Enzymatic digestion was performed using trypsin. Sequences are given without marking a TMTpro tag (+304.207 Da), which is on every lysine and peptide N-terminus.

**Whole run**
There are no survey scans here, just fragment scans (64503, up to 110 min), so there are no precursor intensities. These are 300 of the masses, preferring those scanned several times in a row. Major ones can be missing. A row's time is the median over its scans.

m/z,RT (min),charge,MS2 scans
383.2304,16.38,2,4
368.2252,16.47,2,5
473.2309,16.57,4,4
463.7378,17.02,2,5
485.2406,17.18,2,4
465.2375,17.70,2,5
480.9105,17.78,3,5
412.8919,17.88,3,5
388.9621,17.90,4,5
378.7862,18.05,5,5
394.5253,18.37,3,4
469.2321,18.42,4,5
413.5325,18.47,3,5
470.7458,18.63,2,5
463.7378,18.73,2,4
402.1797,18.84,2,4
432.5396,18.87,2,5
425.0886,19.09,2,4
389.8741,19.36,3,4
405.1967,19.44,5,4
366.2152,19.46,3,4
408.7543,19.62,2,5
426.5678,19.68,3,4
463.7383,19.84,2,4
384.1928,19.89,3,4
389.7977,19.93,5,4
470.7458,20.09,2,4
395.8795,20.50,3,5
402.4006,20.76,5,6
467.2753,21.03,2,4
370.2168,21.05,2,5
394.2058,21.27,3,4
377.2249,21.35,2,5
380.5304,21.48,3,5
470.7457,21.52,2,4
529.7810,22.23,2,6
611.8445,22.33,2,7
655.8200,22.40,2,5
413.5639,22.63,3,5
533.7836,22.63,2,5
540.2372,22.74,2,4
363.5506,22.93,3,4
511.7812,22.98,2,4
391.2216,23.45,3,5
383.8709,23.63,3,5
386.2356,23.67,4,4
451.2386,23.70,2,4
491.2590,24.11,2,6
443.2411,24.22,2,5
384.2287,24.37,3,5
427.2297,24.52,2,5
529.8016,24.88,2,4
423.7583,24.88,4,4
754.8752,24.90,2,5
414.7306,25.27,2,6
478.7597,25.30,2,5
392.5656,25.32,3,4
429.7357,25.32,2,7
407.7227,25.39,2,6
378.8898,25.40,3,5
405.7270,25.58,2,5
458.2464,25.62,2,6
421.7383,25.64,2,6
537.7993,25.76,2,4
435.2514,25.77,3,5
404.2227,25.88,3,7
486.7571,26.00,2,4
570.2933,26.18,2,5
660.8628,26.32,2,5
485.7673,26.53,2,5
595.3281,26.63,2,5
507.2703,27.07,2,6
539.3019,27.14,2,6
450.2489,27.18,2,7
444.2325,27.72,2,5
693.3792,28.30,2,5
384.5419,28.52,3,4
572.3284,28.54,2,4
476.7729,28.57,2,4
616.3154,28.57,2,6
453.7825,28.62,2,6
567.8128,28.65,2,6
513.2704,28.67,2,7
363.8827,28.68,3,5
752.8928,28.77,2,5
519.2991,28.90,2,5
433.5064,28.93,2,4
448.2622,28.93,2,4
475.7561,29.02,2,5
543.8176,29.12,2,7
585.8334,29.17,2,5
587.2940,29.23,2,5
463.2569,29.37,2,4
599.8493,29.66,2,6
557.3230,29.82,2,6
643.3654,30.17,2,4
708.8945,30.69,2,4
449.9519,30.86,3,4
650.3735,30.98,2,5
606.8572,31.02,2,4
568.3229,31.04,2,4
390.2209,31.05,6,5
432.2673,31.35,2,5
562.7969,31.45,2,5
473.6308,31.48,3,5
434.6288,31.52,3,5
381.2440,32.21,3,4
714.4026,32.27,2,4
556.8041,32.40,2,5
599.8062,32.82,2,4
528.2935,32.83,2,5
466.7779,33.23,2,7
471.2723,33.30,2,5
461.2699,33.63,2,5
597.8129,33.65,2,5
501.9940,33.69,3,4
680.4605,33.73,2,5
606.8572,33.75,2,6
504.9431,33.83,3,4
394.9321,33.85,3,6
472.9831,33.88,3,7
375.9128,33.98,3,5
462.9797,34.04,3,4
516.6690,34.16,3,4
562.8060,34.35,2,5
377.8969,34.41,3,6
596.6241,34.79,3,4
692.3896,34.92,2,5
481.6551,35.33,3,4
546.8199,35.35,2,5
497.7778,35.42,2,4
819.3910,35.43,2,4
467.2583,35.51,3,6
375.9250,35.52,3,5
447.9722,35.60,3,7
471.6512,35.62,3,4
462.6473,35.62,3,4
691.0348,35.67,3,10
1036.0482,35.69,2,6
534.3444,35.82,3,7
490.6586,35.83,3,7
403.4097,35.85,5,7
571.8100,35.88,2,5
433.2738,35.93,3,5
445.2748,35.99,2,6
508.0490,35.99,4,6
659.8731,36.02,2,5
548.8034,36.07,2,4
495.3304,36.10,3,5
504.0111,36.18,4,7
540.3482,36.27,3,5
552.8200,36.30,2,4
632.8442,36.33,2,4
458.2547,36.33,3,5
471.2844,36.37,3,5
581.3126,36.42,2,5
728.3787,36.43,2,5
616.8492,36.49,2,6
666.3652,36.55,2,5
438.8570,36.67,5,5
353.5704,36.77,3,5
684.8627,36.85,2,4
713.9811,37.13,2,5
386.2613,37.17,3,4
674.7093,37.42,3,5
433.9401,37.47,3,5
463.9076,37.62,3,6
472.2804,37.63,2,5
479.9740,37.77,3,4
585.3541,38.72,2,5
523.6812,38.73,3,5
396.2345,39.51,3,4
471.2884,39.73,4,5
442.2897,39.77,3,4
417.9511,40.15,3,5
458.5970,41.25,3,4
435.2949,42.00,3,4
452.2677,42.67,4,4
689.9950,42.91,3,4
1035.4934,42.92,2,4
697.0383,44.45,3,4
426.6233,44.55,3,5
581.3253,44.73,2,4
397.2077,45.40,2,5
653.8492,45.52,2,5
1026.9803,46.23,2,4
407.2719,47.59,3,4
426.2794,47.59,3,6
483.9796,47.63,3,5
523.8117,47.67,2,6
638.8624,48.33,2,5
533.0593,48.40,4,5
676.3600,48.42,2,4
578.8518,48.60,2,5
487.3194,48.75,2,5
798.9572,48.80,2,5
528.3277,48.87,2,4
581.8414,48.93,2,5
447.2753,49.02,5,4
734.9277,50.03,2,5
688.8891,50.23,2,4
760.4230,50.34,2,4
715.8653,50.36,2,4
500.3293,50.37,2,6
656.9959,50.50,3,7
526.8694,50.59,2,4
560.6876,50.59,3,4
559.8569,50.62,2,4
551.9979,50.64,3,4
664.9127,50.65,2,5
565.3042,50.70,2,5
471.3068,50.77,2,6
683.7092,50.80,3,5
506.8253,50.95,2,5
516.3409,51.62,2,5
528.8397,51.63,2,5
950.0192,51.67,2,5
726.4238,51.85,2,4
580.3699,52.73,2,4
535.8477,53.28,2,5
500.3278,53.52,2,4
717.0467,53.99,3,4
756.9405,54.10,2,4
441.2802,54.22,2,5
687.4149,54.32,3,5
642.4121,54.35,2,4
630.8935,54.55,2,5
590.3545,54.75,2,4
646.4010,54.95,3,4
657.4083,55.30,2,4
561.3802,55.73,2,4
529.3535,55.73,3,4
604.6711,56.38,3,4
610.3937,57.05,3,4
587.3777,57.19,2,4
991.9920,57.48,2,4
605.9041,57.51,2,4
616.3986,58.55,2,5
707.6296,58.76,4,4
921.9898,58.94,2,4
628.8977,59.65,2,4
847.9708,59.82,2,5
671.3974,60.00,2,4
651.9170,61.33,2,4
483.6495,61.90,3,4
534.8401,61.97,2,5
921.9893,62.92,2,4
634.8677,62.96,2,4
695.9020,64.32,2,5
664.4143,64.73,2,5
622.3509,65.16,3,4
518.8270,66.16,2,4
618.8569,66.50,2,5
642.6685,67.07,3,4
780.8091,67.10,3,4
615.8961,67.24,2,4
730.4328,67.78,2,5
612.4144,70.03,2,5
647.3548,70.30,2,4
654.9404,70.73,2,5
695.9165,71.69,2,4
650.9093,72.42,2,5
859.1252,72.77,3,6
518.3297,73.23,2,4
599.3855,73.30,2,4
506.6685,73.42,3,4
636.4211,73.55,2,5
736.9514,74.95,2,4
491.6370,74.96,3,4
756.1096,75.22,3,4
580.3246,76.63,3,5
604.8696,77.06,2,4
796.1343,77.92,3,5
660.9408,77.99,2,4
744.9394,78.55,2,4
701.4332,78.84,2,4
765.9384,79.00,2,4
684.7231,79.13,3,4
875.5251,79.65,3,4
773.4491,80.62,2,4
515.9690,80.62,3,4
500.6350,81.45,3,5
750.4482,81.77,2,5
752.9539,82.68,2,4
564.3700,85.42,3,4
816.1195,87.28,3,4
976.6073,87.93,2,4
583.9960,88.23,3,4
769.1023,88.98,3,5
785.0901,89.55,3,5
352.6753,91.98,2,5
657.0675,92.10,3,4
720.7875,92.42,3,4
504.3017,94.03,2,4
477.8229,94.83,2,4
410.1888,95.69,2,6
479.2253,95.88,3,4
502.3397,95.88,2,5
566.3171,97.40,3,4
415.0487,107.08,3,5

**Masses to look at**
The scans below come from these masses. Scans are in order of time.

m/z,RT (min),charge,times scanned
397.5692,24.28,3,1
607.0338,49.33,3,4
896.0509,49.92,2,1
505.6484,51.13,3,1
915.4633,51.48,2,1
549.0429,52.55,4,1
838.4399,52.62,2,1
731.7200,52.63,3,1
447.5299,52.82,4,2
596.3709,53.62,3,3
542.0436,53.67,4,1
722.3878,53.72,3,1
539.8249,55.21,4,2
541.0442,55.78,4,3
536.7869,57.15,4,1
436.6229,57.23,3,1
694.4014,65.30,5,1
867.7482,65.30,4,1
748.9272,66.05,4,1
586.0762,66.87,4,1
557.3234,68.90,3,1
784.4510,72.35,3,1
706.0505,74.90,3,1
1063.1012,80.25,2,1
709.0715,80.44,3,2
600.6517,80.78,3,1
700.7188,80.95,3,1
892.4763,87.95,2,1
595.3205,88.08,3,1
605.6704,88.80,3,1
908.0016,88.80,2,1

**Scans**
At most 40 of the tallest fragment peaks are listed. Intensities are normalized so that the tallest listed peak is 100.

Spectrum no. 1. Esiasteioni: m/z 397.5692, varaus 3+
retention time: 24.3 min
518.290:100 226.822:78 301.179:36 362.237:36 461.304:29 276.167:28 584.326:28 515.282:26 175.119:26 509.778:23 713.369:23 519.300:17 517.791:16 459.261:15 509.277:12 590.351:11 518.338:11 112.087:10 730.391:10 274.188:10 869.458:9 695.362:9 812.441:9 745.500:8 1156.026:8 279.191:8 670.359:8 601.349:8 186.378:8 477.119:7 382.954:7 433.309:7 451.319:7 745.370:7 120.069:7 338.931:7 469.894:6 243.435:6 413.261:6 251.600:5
Fragment matches: Imm-R-NH3 (112.087) | y1 (175.119) | y2 (274.188) | y5++ (301.179) | b1 (362.237) | y3-NH3 (413.261) | a2 (433.309) | b6++ (459.261) | b2 (461.304) | y5-NH3 (584.326) | b3 (590.351) | y5 (601.349) | y6-NH3 (713.369) | y6 (730.391) | y7-NH3 (812.441)
First choice: GVEGNRVR
Est. probability: 0.99

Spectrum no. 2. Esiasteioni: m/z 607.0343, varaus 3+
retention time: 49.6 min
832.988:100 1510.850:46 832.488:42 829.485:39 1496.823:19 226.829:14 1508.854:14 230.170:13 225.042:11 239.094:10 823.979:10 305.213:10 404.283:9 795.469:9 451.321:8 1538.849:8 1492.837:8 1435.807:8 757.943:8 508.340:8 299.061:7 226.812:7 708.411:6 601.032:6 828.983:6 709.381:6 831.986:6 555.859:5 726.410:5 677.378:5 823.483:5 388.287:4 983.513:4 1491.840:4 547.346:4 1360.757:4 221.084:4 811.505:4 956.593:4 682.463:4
Fragment matches: intact tag (305.213) | b1 (404.283) | y1 (451.321) | y2 (508.340) | b4++ (547.346) | prec-H2O+++ (601.032) | y6++ (708.411) | y3-NH3 (709.381) | y3 (726.410) | y5 (983.513)
First choice: VKEQW[+31.9898]GK
Est. probability: 0.40

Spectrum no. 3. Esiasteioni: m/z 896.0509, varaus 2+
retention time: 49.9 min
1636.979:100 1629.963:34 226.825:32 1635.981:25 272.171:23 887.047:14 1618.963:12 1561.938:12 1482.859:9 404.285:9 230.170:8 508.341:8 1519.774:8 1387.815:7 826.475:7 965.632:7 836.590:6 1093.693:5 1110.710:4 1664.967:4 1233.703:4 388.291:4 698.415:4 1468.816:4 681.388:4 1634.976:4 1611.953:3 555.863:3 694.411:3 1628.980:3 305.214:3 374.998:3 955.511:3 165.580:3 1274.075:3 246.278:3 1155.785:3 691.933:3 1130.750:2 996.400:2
Fragment matches: intact tag (305.214) | b1 (404.285) | y2 (508.341) | y3-NH3 (681.388) | y6++ (694.411) | y3 (698.415) | y4 (826.475) | b2 (836.590) | prec-H2O++ (887.047) | y5 (955.511) | b3 (965.632) | b4 (1093.693) | y6 (1387.815)
First choice: VKEQW[+3.9949]GK
Est. probability: 0.90

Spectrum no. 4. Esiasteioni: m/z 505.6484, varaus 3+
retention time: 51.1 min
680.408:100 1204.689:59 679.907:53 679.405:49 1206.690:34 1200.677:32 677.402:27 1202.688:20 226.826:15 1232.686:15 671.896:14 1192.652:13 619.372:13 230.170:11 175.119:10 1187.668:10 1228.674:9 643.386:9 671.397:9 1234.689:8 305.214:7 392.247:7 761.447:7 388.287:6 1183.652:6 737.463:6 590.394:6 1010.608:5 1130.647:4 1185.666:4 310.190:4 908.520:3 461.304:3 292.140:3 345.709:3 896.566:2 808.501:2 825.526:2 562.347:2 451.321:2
Fragment matches: y1 (175.119) | intact tag (305.214) | b1 (392.247) | y7++ (562.347) | y2-NH3 (590.394) | b3 (619.372) | y3-NH3 (737.463) | b5 (761.447) | y4-NH3 (808.501) | y4 (825.526) | y5 (896.566) | b6 (908.520) | y6 (1010.608)
First choice: SINAAFKR
Est. probability: 0.90

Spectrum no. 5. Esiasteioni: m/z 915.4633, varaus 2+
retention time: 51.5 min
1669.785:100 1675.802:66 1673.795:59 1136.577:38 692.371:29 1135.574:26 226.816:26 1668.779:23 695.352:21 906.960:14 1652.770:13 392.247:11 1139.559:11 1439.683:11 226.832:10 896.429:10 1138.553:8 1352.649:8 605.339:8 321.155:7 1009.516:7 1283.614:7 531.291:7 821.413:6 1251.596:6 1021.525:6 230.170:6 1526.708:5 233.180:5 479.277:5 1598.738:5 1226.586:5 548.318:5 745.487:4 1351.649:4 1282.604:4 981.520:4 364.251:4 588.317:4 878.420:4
Fragment matches: y2-NH3 (321.155) | a1 (364.251) | b1 (392.247) | b2 (479.277) | y4-NH3 (531.291) | y4 (548.318) | y5-NH3 (588.317) | y5 (605.339) | y6 (692.371) | b4 (695.352) | y7 (821.413) | b6-H2O (878.420) | b6 (896.429) | a7 (981.520) | b7 (1009.516) | y9 (1021.525) | y10 (1135.574) | b8 (1138.553) | b8 13C (1139.559) | b10 (1282.604) | y12 (1351.649)
First choice: SSTDNSIESGPLYR
Est. probability: 0.99

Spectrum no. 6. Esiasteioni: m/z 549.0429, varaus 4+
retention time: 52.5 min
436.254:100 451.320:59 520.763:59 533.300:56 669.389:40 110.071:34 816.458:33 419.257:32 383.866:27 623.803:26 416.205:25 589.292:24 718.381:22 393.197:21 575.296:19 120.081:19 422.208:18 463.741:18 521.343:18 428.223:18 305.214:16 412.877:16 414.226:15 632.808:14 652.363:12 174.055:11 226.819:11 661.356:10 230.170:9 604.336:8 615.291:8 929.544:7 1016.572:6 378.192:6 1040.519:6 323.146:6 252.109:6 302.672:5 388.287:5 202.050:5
Fragment matches: Imm-H (110.071) | Imm-F (120.081) | internal NH (252.109) | intact tag (305.214) | internal HAN (323.146) | b9+++ (393.197) | b1 (419.257) | b10+++ (422.208) | b6++ (428.223) | y1 (451.320) | b7++ (463.741) | b8++ (520.763) | b2 (533.300) | b9++ (589.292) | b3 (604.336) | b10-H2O++ (623.803) | b10++ (632.808) | y2-NH3 (652.363) | b4 (661.356) | y2 (669.389) | b5 (718.381) | y3 (816.458) | y4 (929.544) | y5 (1016.572) | b8 (1040.519)
First choice: NNAGGHANHSLFW[+31.9898]K
Est. probability: 0.90

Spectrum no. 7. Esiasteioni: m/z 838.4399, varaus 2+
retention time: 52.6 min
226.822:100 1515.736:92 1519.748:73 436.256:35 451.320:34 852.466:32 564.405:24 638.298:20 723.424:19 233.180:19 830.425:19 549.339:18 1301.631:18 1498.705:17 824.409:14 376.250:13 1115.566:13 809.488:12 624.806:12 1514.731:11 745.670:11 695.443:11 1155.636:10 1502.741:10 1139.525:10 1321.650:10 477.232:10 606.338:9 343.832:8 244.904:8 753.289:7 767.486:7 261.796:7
Fragment matches: -
First choice: no reliable match

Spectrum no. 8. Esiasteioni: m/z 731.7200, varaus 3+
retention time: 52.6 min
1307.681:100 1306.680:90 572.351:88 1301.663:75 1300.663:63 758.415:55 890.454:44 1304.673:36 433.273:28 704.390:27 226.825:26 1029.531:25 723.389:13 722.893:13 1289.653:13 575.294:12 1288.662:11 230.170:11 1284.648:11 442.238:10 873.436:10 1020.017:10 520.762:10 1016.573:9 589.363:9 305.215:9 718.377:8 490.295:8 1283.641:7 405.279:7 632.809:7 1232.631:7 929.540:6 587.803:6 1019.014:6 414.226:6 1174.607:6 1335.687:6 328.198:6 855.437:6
Fragment matches: intact tag (305.215) | b8++ (520.762) | b10++ (632.809) | b5 (718.377) | b6 (855.437) | y4 (929.540) | y5 (1016.573)
First choice: NNAGGHANHSLFW[+31.9898]K
Est. probability: 0.40

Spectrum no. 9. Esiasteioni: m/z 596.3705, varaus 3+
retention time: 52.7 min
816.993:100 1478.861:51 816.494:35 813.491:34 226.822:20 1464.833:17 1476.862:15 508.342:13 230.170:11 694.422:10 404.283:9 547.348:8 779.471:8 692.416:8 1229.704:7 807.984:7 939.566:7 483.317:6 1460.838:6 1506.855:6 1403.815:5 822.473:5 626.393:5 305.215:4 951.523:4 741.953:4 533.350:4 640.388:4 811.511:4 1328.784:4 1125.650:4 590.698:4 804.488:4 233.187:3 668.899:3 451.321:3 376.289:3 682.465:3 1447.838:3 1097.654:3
Compared with scan 3, this peptide measures about 4.00 Da lighter. Shared peaks include scan 3's b1 and y2. Moved by the same mass, divided by the ion's charge: that scan's y3 to 694.422, y4 to 822.473, y5 to 951.523, y6++ to 692.416.
Fragment matches: intact tag (305.215) | a1 (376.289) | b1 (404.283) | y1 (451.321) | b3++ (483.317) | y2 (508.342) | b4++ (547.348) | prec-NH3+++ (590.698) | b5++ (640.388) | b6++ (668.899) | y6++ (692.416) | y3 (694.422) | y4 (822.473) | y5 (951.523)
First choice: VKEQWGK
Est. probability: 0.99

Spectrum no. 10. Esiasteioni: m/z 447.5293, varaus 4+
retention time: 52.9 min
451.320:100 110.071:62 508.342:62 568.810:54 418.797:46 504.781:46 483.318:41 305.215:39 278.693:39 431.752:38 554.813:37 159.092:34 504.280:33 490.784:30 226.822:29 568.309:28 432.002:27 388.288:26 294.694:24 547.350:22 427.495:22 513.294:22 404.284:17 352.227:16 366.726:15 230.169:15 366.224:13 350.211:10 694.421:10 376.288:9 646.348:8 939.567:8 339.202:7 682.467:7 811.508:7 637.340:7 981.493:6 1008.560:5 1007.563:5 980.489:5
The same neutral mass as scan 9, in a different charge state and at about the same time. Recurring here: scan 9's b1, b3++, b4++, y1, y2 and y3.
Fragment matches: Imm-W (159.092) | intact tag (305.215) | y3-NH3++ (339.202) | a1 (376.288) | b1 (404.284) | b2++ (418.797) | y1 (451.320) | b3++ (483.318) | y2 (508.342) | b4++ (547.350) | y3 (694.421)
First choice: VKEQWGK
Est. probability: 0.99

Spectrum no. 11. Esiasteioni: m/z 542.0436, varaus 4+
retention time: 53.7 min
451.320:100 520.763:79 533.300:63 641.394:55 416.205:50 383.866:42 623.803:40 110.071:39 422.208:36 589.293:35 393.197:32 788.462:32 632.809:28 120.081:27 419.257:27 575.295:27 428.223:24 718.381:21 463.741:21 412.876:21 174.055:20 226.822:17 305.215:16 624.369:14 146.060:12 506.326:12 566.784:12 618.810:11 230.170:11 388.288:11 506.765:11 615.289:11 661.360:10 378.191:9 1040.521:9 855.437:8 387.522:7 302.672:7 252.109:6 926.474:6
Compared with scan 6, this peptide measures about 28.00 Da lighter. The peaks in common include scan 6's b7++, b8, b8++, b9++, b9+++, b10++, b10+++ and y1. Shifted by that mass: scan 6's y2 to 641.394, y3 to 788.462.
Fragment matches: Imm-H (110.071) | Imm-F (120.081) | internal NH (252.109) | intact tag (305.215) | b9+++ (393.197) | b1 (419.257) | b10+++ (422.208) | b6++ (428.223) | y1 (451.320) | b7++ (463.741) | b8++ (520.763) | b2 (533.300) | b9++ (589.293) | b10-H2O++ (623.803) | y2-NH3 (624.369) | b10++ (632.809) | y2 (641.394) | b4 (661.360) | b5 (718.381) | y3 (788.462) | b6 (855.437) | b7 (926.474) | b8 (1040.521)
First choice: NNAGGHANHSLFW[+3.9949]K
Est. probability: 0.90

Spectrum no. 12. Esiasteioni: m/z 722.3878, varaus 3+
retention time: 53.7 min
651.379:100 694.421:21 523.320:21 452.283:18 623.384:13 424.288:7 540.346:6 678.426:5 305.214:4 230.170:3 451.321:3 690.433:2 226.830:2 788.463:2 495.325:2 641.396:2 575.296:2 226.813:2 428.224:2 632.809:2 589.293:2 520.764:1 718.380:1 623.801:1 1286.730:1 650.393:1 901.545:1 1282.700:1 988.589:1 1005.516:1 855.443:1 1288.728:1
Fragment matches: intact tag (305.214) | b6++ (428.224) | y1 (451.321) | b8++ (520.764) | b9++ (589.293) | y2-H2O (623.384) | b10-H2O++ (623.801) | b10++ (632.809) | y2 (641.396) | b5 (718.380) | y3 (788.463) | b6 (855.443) | y4 (901.545) | y5 (988.589)
First choice: NNAGGHANHSLFW[+3.9949]K
Est. probability: 0.40

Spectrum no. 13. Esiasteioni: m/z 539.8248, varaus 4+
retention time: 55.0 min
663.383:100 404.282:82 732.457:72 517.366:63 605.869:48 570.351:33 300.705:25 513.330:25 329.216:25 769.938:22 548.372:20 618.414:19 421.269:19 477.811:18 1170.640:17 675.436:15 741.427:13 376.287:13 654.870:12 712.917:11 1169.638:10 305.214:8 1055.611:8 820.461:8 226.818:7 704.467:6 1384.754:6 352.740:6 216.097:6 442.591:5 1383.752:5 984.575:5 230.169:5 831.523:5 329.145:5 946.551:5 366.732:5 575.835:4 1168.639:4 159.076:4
Fragment matches: internal TG (159.076) | internal TGG (216.097) | intact tag (305.214) | internal GGVD (329.145) | y3++ (352.740) | a1 (376.287) | b1 (404.282) | y4++ (421.269) | y9+++ (442.591) | y5++ (477.811) | y6++ (513.330) | b2 (517.366) | y2 (548.372) | y7++ (570.351) | y8++ (605.869) | b3 (618.414) | y9-NH3++ (654.870) | y9++ (663.383) | b4 (675.436) | y3 (704.467) | y10++ (712.917) | b5 (732.457) | y11++ (741.427) | y12++ (769.938) | y13++ (820.461) | b6 (831.523) | b7 (946.551)
First choice: VLTGGVDANALHRPK
Est. probability: 0.99

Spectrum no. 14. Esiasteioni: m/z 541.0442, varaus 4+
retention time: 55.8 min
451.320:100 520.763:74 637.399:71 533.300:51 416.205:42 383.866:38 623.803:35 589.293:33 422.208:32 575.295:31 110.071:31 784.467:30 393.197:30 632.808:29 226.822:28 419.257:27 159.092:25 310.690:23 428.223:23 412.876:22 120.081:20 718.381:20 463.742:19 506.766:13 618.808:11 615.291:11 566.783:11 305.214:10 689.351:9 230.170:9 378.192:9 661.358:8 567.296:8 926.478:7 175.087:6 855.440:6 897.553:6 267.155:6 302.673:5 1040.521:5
Compared with scan 11, this peptide measures about 4.00 Da lighter. Recurring here: that scan's b7++, b8, b8++, b9++, b9+++, b10++, b10+++ and y1. Shifted by that mass: that scan's y2 to 637.399, y3 to 784.467.
Fragment matches: Imm-H (110.071) | Imm-F (120.081) | Imm-W (159.092) | intact tag (305.214) | y2-NH3++ (310.690) | b9+++ (393.197) | b1 (419.257) | b10+++ (422.208) | b6++ (428.223) | y1 (451.320) | b7++ (463.742) | b8++ (520.763) | b2 (533.300) | b9++ (589.293) | b10-H2O++ (623.803) | b10++ (632.808) | y2 (637.399) | b4 (661.358) | b11++ (689.351) | b5 (718.381) | y3 (784.467) | b6 (855.440) | y4 (897.553) | b7 (926.478) | b8 (1040.521)
First choice: NNAGGHANHSLFWK
Est. probability: 0.99

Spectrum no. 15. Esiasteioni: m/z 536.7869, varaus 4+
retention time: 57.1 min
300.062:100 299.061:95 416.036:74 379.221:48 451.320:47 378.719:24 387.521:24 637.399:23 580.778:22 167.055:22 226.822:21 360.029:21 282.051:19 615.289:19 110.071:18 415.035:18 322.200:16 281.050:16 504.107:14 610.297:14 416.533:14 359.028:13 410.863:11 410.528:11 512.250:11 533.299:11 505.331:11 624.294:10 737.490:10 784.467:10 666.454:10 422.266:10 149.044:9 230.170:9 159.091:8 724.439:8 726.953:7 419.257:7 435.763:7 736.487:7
Against scan 14, this peptide measures about 17.03 Da lighter. Shared peaks include scan 14's b1, b2, y1, y2 and y3. Moved by the same mass, divided by the ion's charge: that scan's b8++ to 512.250, b9++ to 580.778, b9+++ to 387.521, b10++ to 624.294, b10+++ to 416.533.
Fragment matches: Imm-H (110.071) | Imm-W (159.091) | b9+++ (387.521) | b10+++ (416.533) | b1 (419.257) | y1 (451.320) | b8++ (512.250) | b2 (533.299) | b9++ (580.778) | b10-H2O++ (615.289) | b10++ (624.294) | y2 (637.399) | y3 (784.467)
First choice: NNAGGHAN[-17.0265]HSLFWK
Est. probability: 0.65

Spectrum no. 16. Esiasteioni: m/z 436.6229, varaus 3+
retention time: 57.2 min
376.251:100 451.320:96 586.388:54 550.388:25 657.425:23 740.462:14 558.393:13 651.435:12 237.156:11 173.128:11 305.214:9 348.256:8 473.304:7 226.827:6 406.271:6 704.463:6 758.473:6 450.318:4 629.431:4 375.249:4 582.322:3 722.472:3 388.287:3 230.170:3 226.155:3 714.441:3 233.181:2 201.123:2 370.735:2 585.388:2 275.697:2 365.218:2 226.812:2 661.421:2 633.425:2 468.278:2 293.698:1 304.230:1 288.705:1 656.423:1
Fragment matches: internal TV-CO (173.128) | internal TV (201.123) | y2++ (275.697) | intact tag (305.214) | a1 (348.256) | b1 (376.251) | y1 (451.320) | b2 (473.304) | y2 (550.388) | a3 (558.393) | b3 (586.388) | a4 (629.431) | y3-H2O (633.425) | y3 (651.435) | b4 (657.425) | y4-H2O (704.463) | y4 (722.472) | b5-H2O (740.462) | b5 (758.473)
First choice: APLATVK
Est. probability: 0.99

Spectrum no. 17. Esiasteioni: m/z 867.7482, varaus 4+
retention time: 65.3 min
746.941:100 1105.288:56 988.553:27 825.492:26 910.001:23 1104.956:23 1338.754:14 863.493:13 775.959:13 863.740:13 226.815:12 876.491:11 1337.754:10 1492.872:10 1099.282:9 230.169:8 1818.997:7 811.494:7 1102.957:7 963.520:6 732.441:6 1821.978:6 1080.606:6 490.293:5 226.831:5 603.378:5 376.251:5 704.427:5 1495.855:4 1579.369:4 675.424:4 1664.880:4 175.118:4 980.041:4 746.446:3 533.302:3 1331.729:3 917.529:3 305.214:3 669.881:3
Fragment matches: y1 (175.118) | intact tag (305.214) | b1 (376.251) | b2 (490.293) | y5 (533.302) | b3 (603.378) | b7++ (675.424) | b4 (704.427) | b8++ (732.441) | y11++ (746.941) | b9++ (775.959) | b10++ (825.492) | prec-NH3++++ (863.493) | prec-NH3++++ 13C (863.740) | y8 (876.491) | y14++ (910.001) | b6 (917.529) | y9 (963.520) | b13-NH3++ (980.041) | b13++ (988.553) | y11 (1492.872) | y14 (1818.997)
First choice: ANITVNKNSVPNDPKSPFVTSGIR
Est. probability: 0.99

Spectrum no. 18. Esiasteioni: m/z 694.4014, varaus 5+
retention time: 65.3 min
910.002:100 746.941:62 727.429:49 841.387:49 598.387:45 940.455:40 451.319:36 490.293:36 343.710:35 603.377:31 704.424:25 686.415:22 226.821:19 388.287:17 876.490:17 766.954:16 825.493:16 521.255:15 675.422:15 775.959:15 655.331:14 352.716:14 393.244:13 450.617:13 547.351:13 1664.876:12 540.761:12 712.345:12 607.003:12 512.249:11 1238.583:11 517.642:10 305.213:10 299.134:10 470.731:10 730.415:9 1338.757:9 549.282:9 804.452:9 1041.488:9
Same neutral mass as scan 17, in a different charge state and at about the same time. Shared peaks include that scan's b3, b4, b7++, b9++, b10++, y8, y11++ and y14++.
Fragment matches: intact tag (305.213) | b2 (490.293) | internal NK (547.351) | b3 (603.377) | y14+++ (607.003) | b7++ (675.422) | b4-H2O (686.415) | b4 (704.424) | y11++ (746.941) | b9-H2O++ (766.954) | b9++ (775.959) | y12++ (804.452) | b10++ (825.493) | y8 (876.490) | y14++ (910.002)
First choice: ANITVNKNSVPNDPKSPFVTSGIR
Est. probability: 0.90
Probable second peptide in the scan: EDYEVTGGTVEFK [z=3] - y1 (451.319) | b2 (549.282) | y2 (598.387) | b3 (712.345) | y3 (727.429) | b4 (841.387) | b5 (940.455)

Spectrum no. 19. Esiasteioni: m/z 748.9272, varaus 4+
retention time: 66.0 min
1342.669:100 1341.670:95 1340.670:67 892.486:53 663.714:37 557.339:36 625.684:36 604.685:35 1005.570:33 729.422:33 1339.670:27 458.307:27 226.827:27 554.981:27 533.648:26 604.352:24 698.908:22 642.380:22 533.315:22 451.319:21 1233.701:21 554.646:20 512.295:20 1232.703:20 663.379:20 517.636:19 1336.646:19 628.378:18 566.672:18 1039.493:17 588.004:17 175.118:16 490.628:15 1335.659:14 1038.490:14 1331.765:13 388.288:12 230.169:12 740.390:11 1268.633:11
Fragment matches: y1 (175.118) | b9+++ (554.646) | b9+++ 13C (554.981) | y5 (557.339) | b11+++ (625.684) | y6 (628.378) | b12+++ (663.379) | b12+++ 13C (663.714) | b7++ (698.908) | y7 (729.422) | y8 (892.486) | y9 (1005.570) | y11 (1232.703) | y11 13C (1233.701) | y12 (1331.765)
First choice: M[+15.9949]AQVVDKHQVNILYTAPTAIR
Est. probability: 0.99

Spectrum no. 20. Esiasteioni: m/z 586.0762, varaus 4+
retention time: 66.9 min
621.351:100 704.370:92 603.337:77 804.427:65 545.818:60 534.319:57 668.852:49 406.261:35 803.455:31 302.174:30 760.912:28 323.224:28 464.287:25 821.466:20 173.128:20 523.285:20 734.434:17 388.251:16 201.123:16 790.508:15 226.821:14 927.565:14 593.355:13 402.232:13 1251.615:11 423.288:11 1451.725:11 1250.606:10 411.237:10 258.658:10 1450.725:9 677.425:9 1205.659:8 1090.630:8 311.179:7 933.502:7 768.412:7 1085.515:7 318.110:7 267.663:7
Fragment matches: internal LS-CO (173.128) | internal LS (201.123) | y5-H2O++ (402.232) | y5++ (411.237) | y7++ (545.818) | y8++ (603.337) | y9++ (668.852) | b10++ (704.370) | y4 (734.434) | b11++ (760.912) | y5-H2O (803.455) | b12++ (804.427) | y5 (821.466) | y7 (1090.630) | y8 (1205.659) | b9 (1251.615) | y10-NH3 (1450.725) | y10-NH3 13C (1451.725)
First choice: QGGITLMMDRLSN[+0.9840]PAK
Est. probability: 0.45

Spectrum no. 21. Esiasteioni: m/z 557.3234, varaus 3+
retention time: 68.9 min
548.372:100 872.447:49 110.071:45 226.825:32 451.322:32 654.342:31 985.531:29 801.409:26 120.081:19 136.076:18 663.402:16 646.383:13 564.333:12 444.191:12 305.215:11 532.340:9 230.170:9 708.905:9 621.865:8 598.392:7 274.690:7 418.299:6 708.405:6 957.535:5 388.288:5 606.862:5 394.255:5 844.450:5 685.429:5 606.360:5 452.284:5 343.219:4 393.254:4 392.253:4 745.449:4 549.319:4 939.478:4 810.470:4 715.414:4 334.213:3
Fragment matches: Imm-H (110.071) | Imm-F (120.081) | y2++ (274.690) | intact tag (305.215) | y3++ (343.219) | y1 (451.322) | b1 (452.284) | y2 (548.372) | b3 (654.342) | y3 (685.429) | b4 (801.409) | a5 (844.450) | b5 (872.447) | a6 (957.535) | b6 (985.531)
First choice: FSDFALHPK
Est. probability: 0.99

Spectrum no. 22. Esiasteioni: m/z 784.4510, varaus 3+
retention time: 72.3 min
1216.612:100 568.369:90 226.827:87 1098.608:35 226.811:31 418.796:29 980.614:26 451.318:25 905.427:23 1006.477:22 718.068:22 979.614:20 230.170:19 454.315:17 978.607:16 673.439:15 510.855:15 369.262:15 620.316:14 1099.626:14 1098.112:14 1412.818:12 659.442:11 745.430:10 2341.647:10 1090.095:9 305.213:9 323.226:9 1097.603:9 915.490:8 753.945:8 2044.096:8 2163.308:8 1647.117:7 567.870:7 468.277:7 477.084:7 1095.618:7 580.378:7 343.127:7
Fragment matches: intact tag (305.213) | b1++ (369.262) | b2++ (418.796) | b3++ (454.315) | b4++ (510.855) | b5++ (568.369) | y5 (620.316) | b7++ (673.439) | y8 (905.427) | y9 (1006.477) | y11 (1216.612)
First choice: KVALDPLTGPMPYQGR
Est. probability: 0.99

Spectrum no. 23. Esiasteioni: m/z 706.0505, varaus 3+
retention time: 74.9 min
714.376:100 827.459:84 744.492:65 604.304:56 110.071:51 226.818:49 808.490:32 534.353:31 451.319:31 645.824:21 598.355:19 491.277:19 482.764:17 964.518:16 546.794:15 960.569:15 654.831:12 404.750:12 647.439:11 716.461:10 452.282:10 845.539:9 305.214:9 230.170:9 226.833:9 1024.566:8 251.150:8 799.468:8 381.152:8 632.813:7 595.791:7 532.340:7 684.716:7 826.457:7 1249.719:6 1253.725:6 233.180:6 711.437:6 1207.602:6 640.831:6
Fragment matches: Imm-H (110.071) | internal LH (251.150) | intact tag (305.214) | internal HQD (381.152) | y4++ (404.750) | y1 (451.319) | b1 (452.282) | b5++ (482.764) | y2-CH4SO (534.353) | b6++ (546.794) | b7-NH3++ (595.791) | y2 (598.355) | b7++ (604.304) | b8-H2O++ (645.824) | y3-CH4SO (647.439) | b8++ (654.831) | prec-CH4SO+++ (684.716) | y3 (711.437) | b3 (714.376) | y4-CH4SO (744.492) | a4 (799.468) | y4 (808.490) | b4 (827.459) | y5-CH4SO (845.539) | y6-CH4SO (960.569) | b5 (964.518) | y6 (1024.566) | b7 (1207.602)
First choice: FFDLHQDTPLM[+15.9949]K
Est. probability: 0.99

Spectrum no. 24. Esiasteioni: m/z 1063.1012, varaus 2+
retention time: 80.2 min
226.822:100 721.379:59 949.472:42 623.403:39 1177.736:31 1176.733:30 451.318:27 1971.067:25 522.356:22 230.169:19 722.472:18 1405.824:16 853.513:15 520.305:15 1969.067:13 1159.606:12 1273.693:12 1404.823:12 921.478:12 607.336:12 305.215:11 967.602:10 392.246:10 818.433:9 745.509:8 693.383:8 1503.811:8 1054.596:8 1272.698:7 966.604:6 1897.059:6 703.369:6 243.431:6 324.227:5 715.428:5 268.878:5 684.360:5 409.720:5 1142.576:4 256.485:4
Fragment matches: intact tag (305.215) | internal PII (324.227) | b1 (392.246) | y1 (451.318) | b2 (520.305) | y2 (522.356) | b3 (607.336) | y3 (623.403) | a4 (693.383) | b4-H2O (703.369) | b4 (721.379) | y4 (722.472) | b5 (818.433) | y5 (853.513) | a6 (921.478) | b6 (949.472) | y6 (966.604) | prec-NH3++ (1054.596) | b8-NH3 (1142.576) | b8 (1159.606) | y8 (1176.733) | y8 13C (1177.736) | b9 (1272.698) | y10 (1404.823) | y10 13C (1405.824)
First choice: SQSNPMPIIMVTAK
Est. probability: 0.99

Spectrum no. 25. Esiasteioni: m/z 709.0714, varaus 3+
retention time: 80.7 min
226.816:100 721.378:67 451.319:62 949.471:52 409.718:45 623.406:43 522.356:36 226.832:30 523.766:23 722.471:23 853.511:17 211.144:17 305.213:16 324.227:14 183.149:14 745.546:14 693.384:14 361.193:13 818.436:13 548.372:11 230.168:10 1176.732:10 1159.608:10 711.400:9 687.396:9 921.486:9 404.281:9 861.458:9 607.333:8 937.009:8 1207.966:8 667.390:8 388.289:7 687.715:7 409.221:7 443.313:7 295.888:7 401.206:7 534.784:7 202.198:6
Same neutral mass as scan 24, in a different charge state and at about the same time. Shared peaks include that scan's b6, b8, y1, y2, y3, y4, y5 and y8.
Fragment matches: internal PI-CO (183.149) | internal PI (211.144) | intact tag (305.213) | internal PII (324.227) | y1 (451.319) | y2 (522.356) | b3 (607.333) | y3 (623.406) | a4 (693.384) | b4 (721.378) | y4 (722.471) | b5 (818.436) | y5 (853.511) | b6 (949.471) | b8 (1159.608) | y8 (1176.732)
First choice: SQSNPMPIIMVTAK
Est. probability: 0.99

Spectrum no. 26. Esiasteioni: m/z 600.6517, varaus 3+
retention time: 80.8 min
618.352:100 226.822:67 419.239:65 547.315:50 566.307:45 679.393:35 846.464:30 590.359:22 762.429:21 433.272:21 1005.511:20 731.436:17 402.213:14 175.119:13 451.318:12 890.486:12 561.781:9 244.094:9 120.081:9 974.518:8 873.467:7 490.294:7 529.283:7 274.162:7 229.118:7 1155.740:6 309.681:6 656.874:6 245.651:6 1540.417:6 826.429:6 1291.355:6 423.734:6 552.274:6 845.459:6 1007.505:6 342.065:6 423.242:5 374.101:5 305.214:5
Fragment matches: Imm-F (120.081) | y1 (175.119) | internal LD (229.118) | internal DQ (244.094) | intact tag (305.214) | y3-NH3 (402.213) | y3 (419.239) | b1 (433.272) | b2 (490.294) | b3 (547.315) | y4 (566.307) | a4 (590.359) | b4 (618.352) | y5 (679.393) | b5 (731.436) | y6-CH4SO (762.429) | y6 (826.429) | b6 (846.464) | y7-CH4SO (890.486) | b7 (974.518) | y8-CH4SO (1005.511)
First choice: QGGALDQM[+15.9949]LFPFR
Est. probability: 0.99

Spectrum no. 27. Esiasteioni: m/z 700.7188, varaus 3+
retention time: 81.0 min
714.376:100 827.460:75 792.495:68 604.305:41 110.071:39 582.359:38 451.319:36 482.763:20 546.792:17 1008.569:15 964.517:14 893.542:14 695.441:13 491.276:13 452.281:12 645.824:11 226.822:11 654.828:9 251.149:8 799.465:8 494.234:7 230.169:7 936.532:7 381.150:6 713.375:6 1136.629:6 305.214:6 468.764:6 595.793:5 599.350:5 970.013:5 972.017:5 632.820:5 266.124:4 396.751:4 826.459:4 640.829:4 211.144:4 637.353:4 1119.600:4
Compared with scan 23, this peptide measures about 16.00 Da lighter. The peaks in common include that scan's b3, b4, b5, b5++, b6++, b7++, b8++ and y1. Moved by the same mass, divided by the ion's charge: that scan's y2 to 582.359, y3 to 695.441, y4 to 792.495, y4++ to 396.751, y6 to 1008.569.
Fragment matches: Imm-H (110.071) | internal PL (211.144) | internal LH (251.149) | internal HQ (266.124) | intact tag (305.214) | internal HQD (381.150) | y4++ (396.751) | y1 (451.319) | b1 (452.281) | b5++ (482.763) | internal DLHQ (494.234) | b6++ (546.792) | y2 (582.359) | b7-NH3++ (595.793) | b2 (599.350) | b7++ (604.305) | b8-H2O++ (645.824) | b8++ (654.828) | y3 (695.441) | b3 (714.376) | y4 (792.495) | a4 (799.465) | b4 (827.460) | y5 (893.542) | b5 (964.517) | y6 (1008.569) | y7-NH3 (1119.600) | y7 (1136.629)
First choice: FFDLHQDTPLMK
Est. probability: 0.99

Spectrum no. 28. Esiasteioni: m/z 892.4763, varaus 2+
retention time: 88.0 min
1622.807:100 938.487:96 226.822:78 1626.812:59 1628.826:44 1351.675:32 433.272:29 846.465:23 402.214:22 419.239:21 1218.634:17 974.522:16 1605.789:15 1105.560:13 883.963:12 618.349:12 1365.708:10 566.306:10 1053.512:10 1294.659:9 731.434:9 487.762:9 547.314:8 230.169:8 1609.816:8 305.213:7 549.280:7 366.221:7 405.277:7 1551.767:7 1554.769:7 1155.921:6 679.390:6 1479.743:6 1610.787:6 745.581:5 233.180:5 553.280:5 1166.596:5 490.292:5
Against scan 26, this peptide measures about 16.00 Da lighter. The peaks in common include scan 26's b3, b4, b5, b6, b7, y3, y4 and y5.
Fragment matches: intact tag (305.213) | y3-NH3 (402.214) | a1 (405.277) | y3 (419.239) | b1 (433.272) | b2 (490.292) | b3 (547.314) | y4-NH3 (549.280) | y4 (566.306) | b4 (618.349) | y5 (679.390) | b5 (731.434) | b6 (846.465) | prec-NH3++ (883.963) | y7 (938.487) | b7 (974.522) | y8 (1053.512) | b8 (1105.560) | y9 (1166.596) | b9 (1218.634) | y11 (1294.659) | y12 (1351.675) | b10 (1365.708) | b12 (1609.816)
First choice: QGGALDQMLFPFR
Est. probability: 0.99

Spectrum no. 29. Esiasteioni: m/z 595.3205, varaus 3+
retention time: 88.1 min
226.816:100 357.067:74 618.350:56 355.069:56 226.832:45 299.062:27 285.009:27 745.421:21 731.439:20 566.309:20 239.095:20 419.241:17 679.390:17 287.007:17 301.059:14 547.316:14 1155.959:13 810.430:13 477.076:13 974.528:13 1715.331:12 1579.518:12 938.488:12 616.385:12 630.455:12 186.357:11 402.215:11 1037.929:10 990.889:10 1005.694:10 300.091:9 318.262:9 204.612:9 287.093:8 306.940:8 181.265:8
Same neutral mass as scan 28, in a different charge state and at about the same time. The peaks in common include that scan's b3, b4, b5, b7, y3, y4, y5 and y7.
Fragment matches: y3-NH3 (402.215) | y3 (419.241) | b3 (547.316) | y4 (566.309) | b4 (618.350) | y5 (679.390) | b5 (731.439) | y6 (810.430) | y7 (938.488) | b7 (974.528)
First choice: QGGALDQMLFPFR
Est. probability: 0.99

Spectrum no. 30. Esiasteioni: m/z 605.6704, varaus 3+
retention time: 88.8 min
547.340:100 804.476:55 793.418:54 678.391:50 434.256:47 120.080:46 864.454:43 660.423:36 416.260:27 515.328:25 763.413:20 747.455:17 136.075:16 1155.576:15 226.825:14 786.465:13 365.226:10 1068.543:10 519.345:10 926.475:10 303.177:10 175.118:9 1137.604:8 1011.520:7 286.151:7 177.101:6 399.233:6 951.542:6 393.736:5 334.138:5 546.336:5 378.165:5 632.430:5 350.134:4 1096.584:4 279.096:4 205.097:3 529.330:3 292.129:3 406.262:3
Fragment matches: Imm-F (120.080) | Imm-Y (136.075) | y1 (175.118) | internal GF-CO (177.101) | internal GF (205.097) | internal DY (279.096) | y2-NH3 (286.151) | internal SGF (292.129) | y2 (303.177) | internal FAD (334.138) | internal ADY (350.134) | internal DYV (378.165) | y3-NH3 (399.233) | a1 (406.262) | y3 (416.260) | b1 (434.256) | y4 (515.328) | a2 (519.345) | b2-H2O (529.330) | b2 (547.340) | a3 (632.430) | b3 (660.423) | y5 (678.391) | b4 (747.455) | b5-H2O (786.465) | y6 (793.418) | b5 (804.476) | y7 (864.454) | b6 (951.542) | y8 (1011.520) | y9 (1068.543) | b8 (1137.604) | y10 (1155.576)
First choice: ELISGFADYVLQR
Est. probability: 0.99

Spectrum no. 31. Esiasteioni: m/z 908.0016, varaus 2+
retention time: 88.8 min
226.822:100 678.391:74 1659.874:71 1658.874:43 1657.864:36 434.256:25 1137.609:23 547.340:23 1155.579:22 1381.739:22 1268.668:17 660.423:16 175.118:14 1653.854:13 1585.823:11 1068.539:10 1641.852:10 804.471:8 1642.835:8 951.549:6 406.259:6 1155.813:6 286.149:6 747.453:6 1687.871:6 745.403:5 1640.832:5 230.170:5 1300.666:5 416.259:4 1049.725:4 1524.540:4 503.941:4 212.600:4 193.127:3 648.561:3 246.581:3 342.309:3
The same neutral mass as scan 30, in a different charge state and at about the same time. Shared peaks include that scan's b5, b6, b8, y1, y3, y5, y9 and y10.
Fragment matches: y1 (175.118) | y2-NH3 (286.149) | a1 (406.259) | y3 (416.259) | b1 (434.256) | b2 (547.340) | b3 (660.423) | y5 (678.391) | b4 (747.453) | b5 (804.471) | b6 (951.549) | y9 (1068.539) | b8 (1137.609) | y10 (1155.579) | y11 (1268.668) | b9 (1300.666) | y12 (1381.739)
First choice: ELISGFADYVLQR
Est. probability: 0.99

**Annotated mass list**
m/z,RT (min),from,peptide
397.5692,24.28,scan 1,GVEGNRVR
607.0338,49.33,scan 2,VKEQW[+31.9898]GK (only a guess)
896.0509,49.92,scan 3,VKEQW[+3.9949]GK
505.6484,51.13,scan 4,SINAAFKR
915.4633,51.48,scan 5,SSTDNSIESGPLYR
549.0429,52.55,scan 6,NNAGGHANHSLFW[+31.9898]K
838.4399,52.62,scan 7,unknown
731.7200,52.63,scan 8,NNAGGHANHSLFW[+31.9898]K (only a guess)
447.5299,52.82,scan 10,VKEQWGK
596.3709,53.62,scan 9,VKEQWGK
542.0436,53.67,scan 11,NNAGGHANHSLFW[+3.9949]K
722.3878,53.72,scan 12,NNAGGHANHSLFW[+3.9949]K (only a guess)
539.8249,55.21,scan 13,VLTGGVDANALHRPK
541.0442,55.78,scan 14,NNAGGHANHSLFWK
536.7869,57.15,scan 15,NNAGGHAN[-17.0265]HSLFWK (uncertain)
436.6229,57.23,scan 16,APLATVK
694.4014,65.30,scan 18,ANITVNKNSVPNDPKSPFVTSGIR
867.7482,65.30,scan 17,ANITVNKNSVPNDPKSPFVTSGIR
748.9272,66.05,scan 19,M[+15.9949]AQVVDKHQVNILYTAPTAIR
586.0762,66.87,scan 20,QGGITLMMDRLSN[+0.9840]PAK (only a guess)
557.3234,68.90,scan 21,FSDFALHPK
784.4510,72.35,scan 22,KVALDPLTGPMPYQGR
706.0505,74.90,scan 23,FFDLHQDTPLM[+15.9949]K
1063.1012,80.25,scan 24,SQSNPMPIIMVTAK
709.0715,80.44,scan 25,SQSNPMPIIMVTAK
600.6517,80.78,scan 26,QGGALDQM[+15.9949]LFPFR
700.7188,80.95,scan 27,FFDLHQDTPLMK
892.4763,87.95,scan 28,QGGALDQMLFPFR
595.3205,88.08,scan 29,QGGALDQMLFPFR
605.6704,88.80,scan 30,ELISGFADYVLQR
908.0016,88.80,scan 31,ELISGFADYVLQR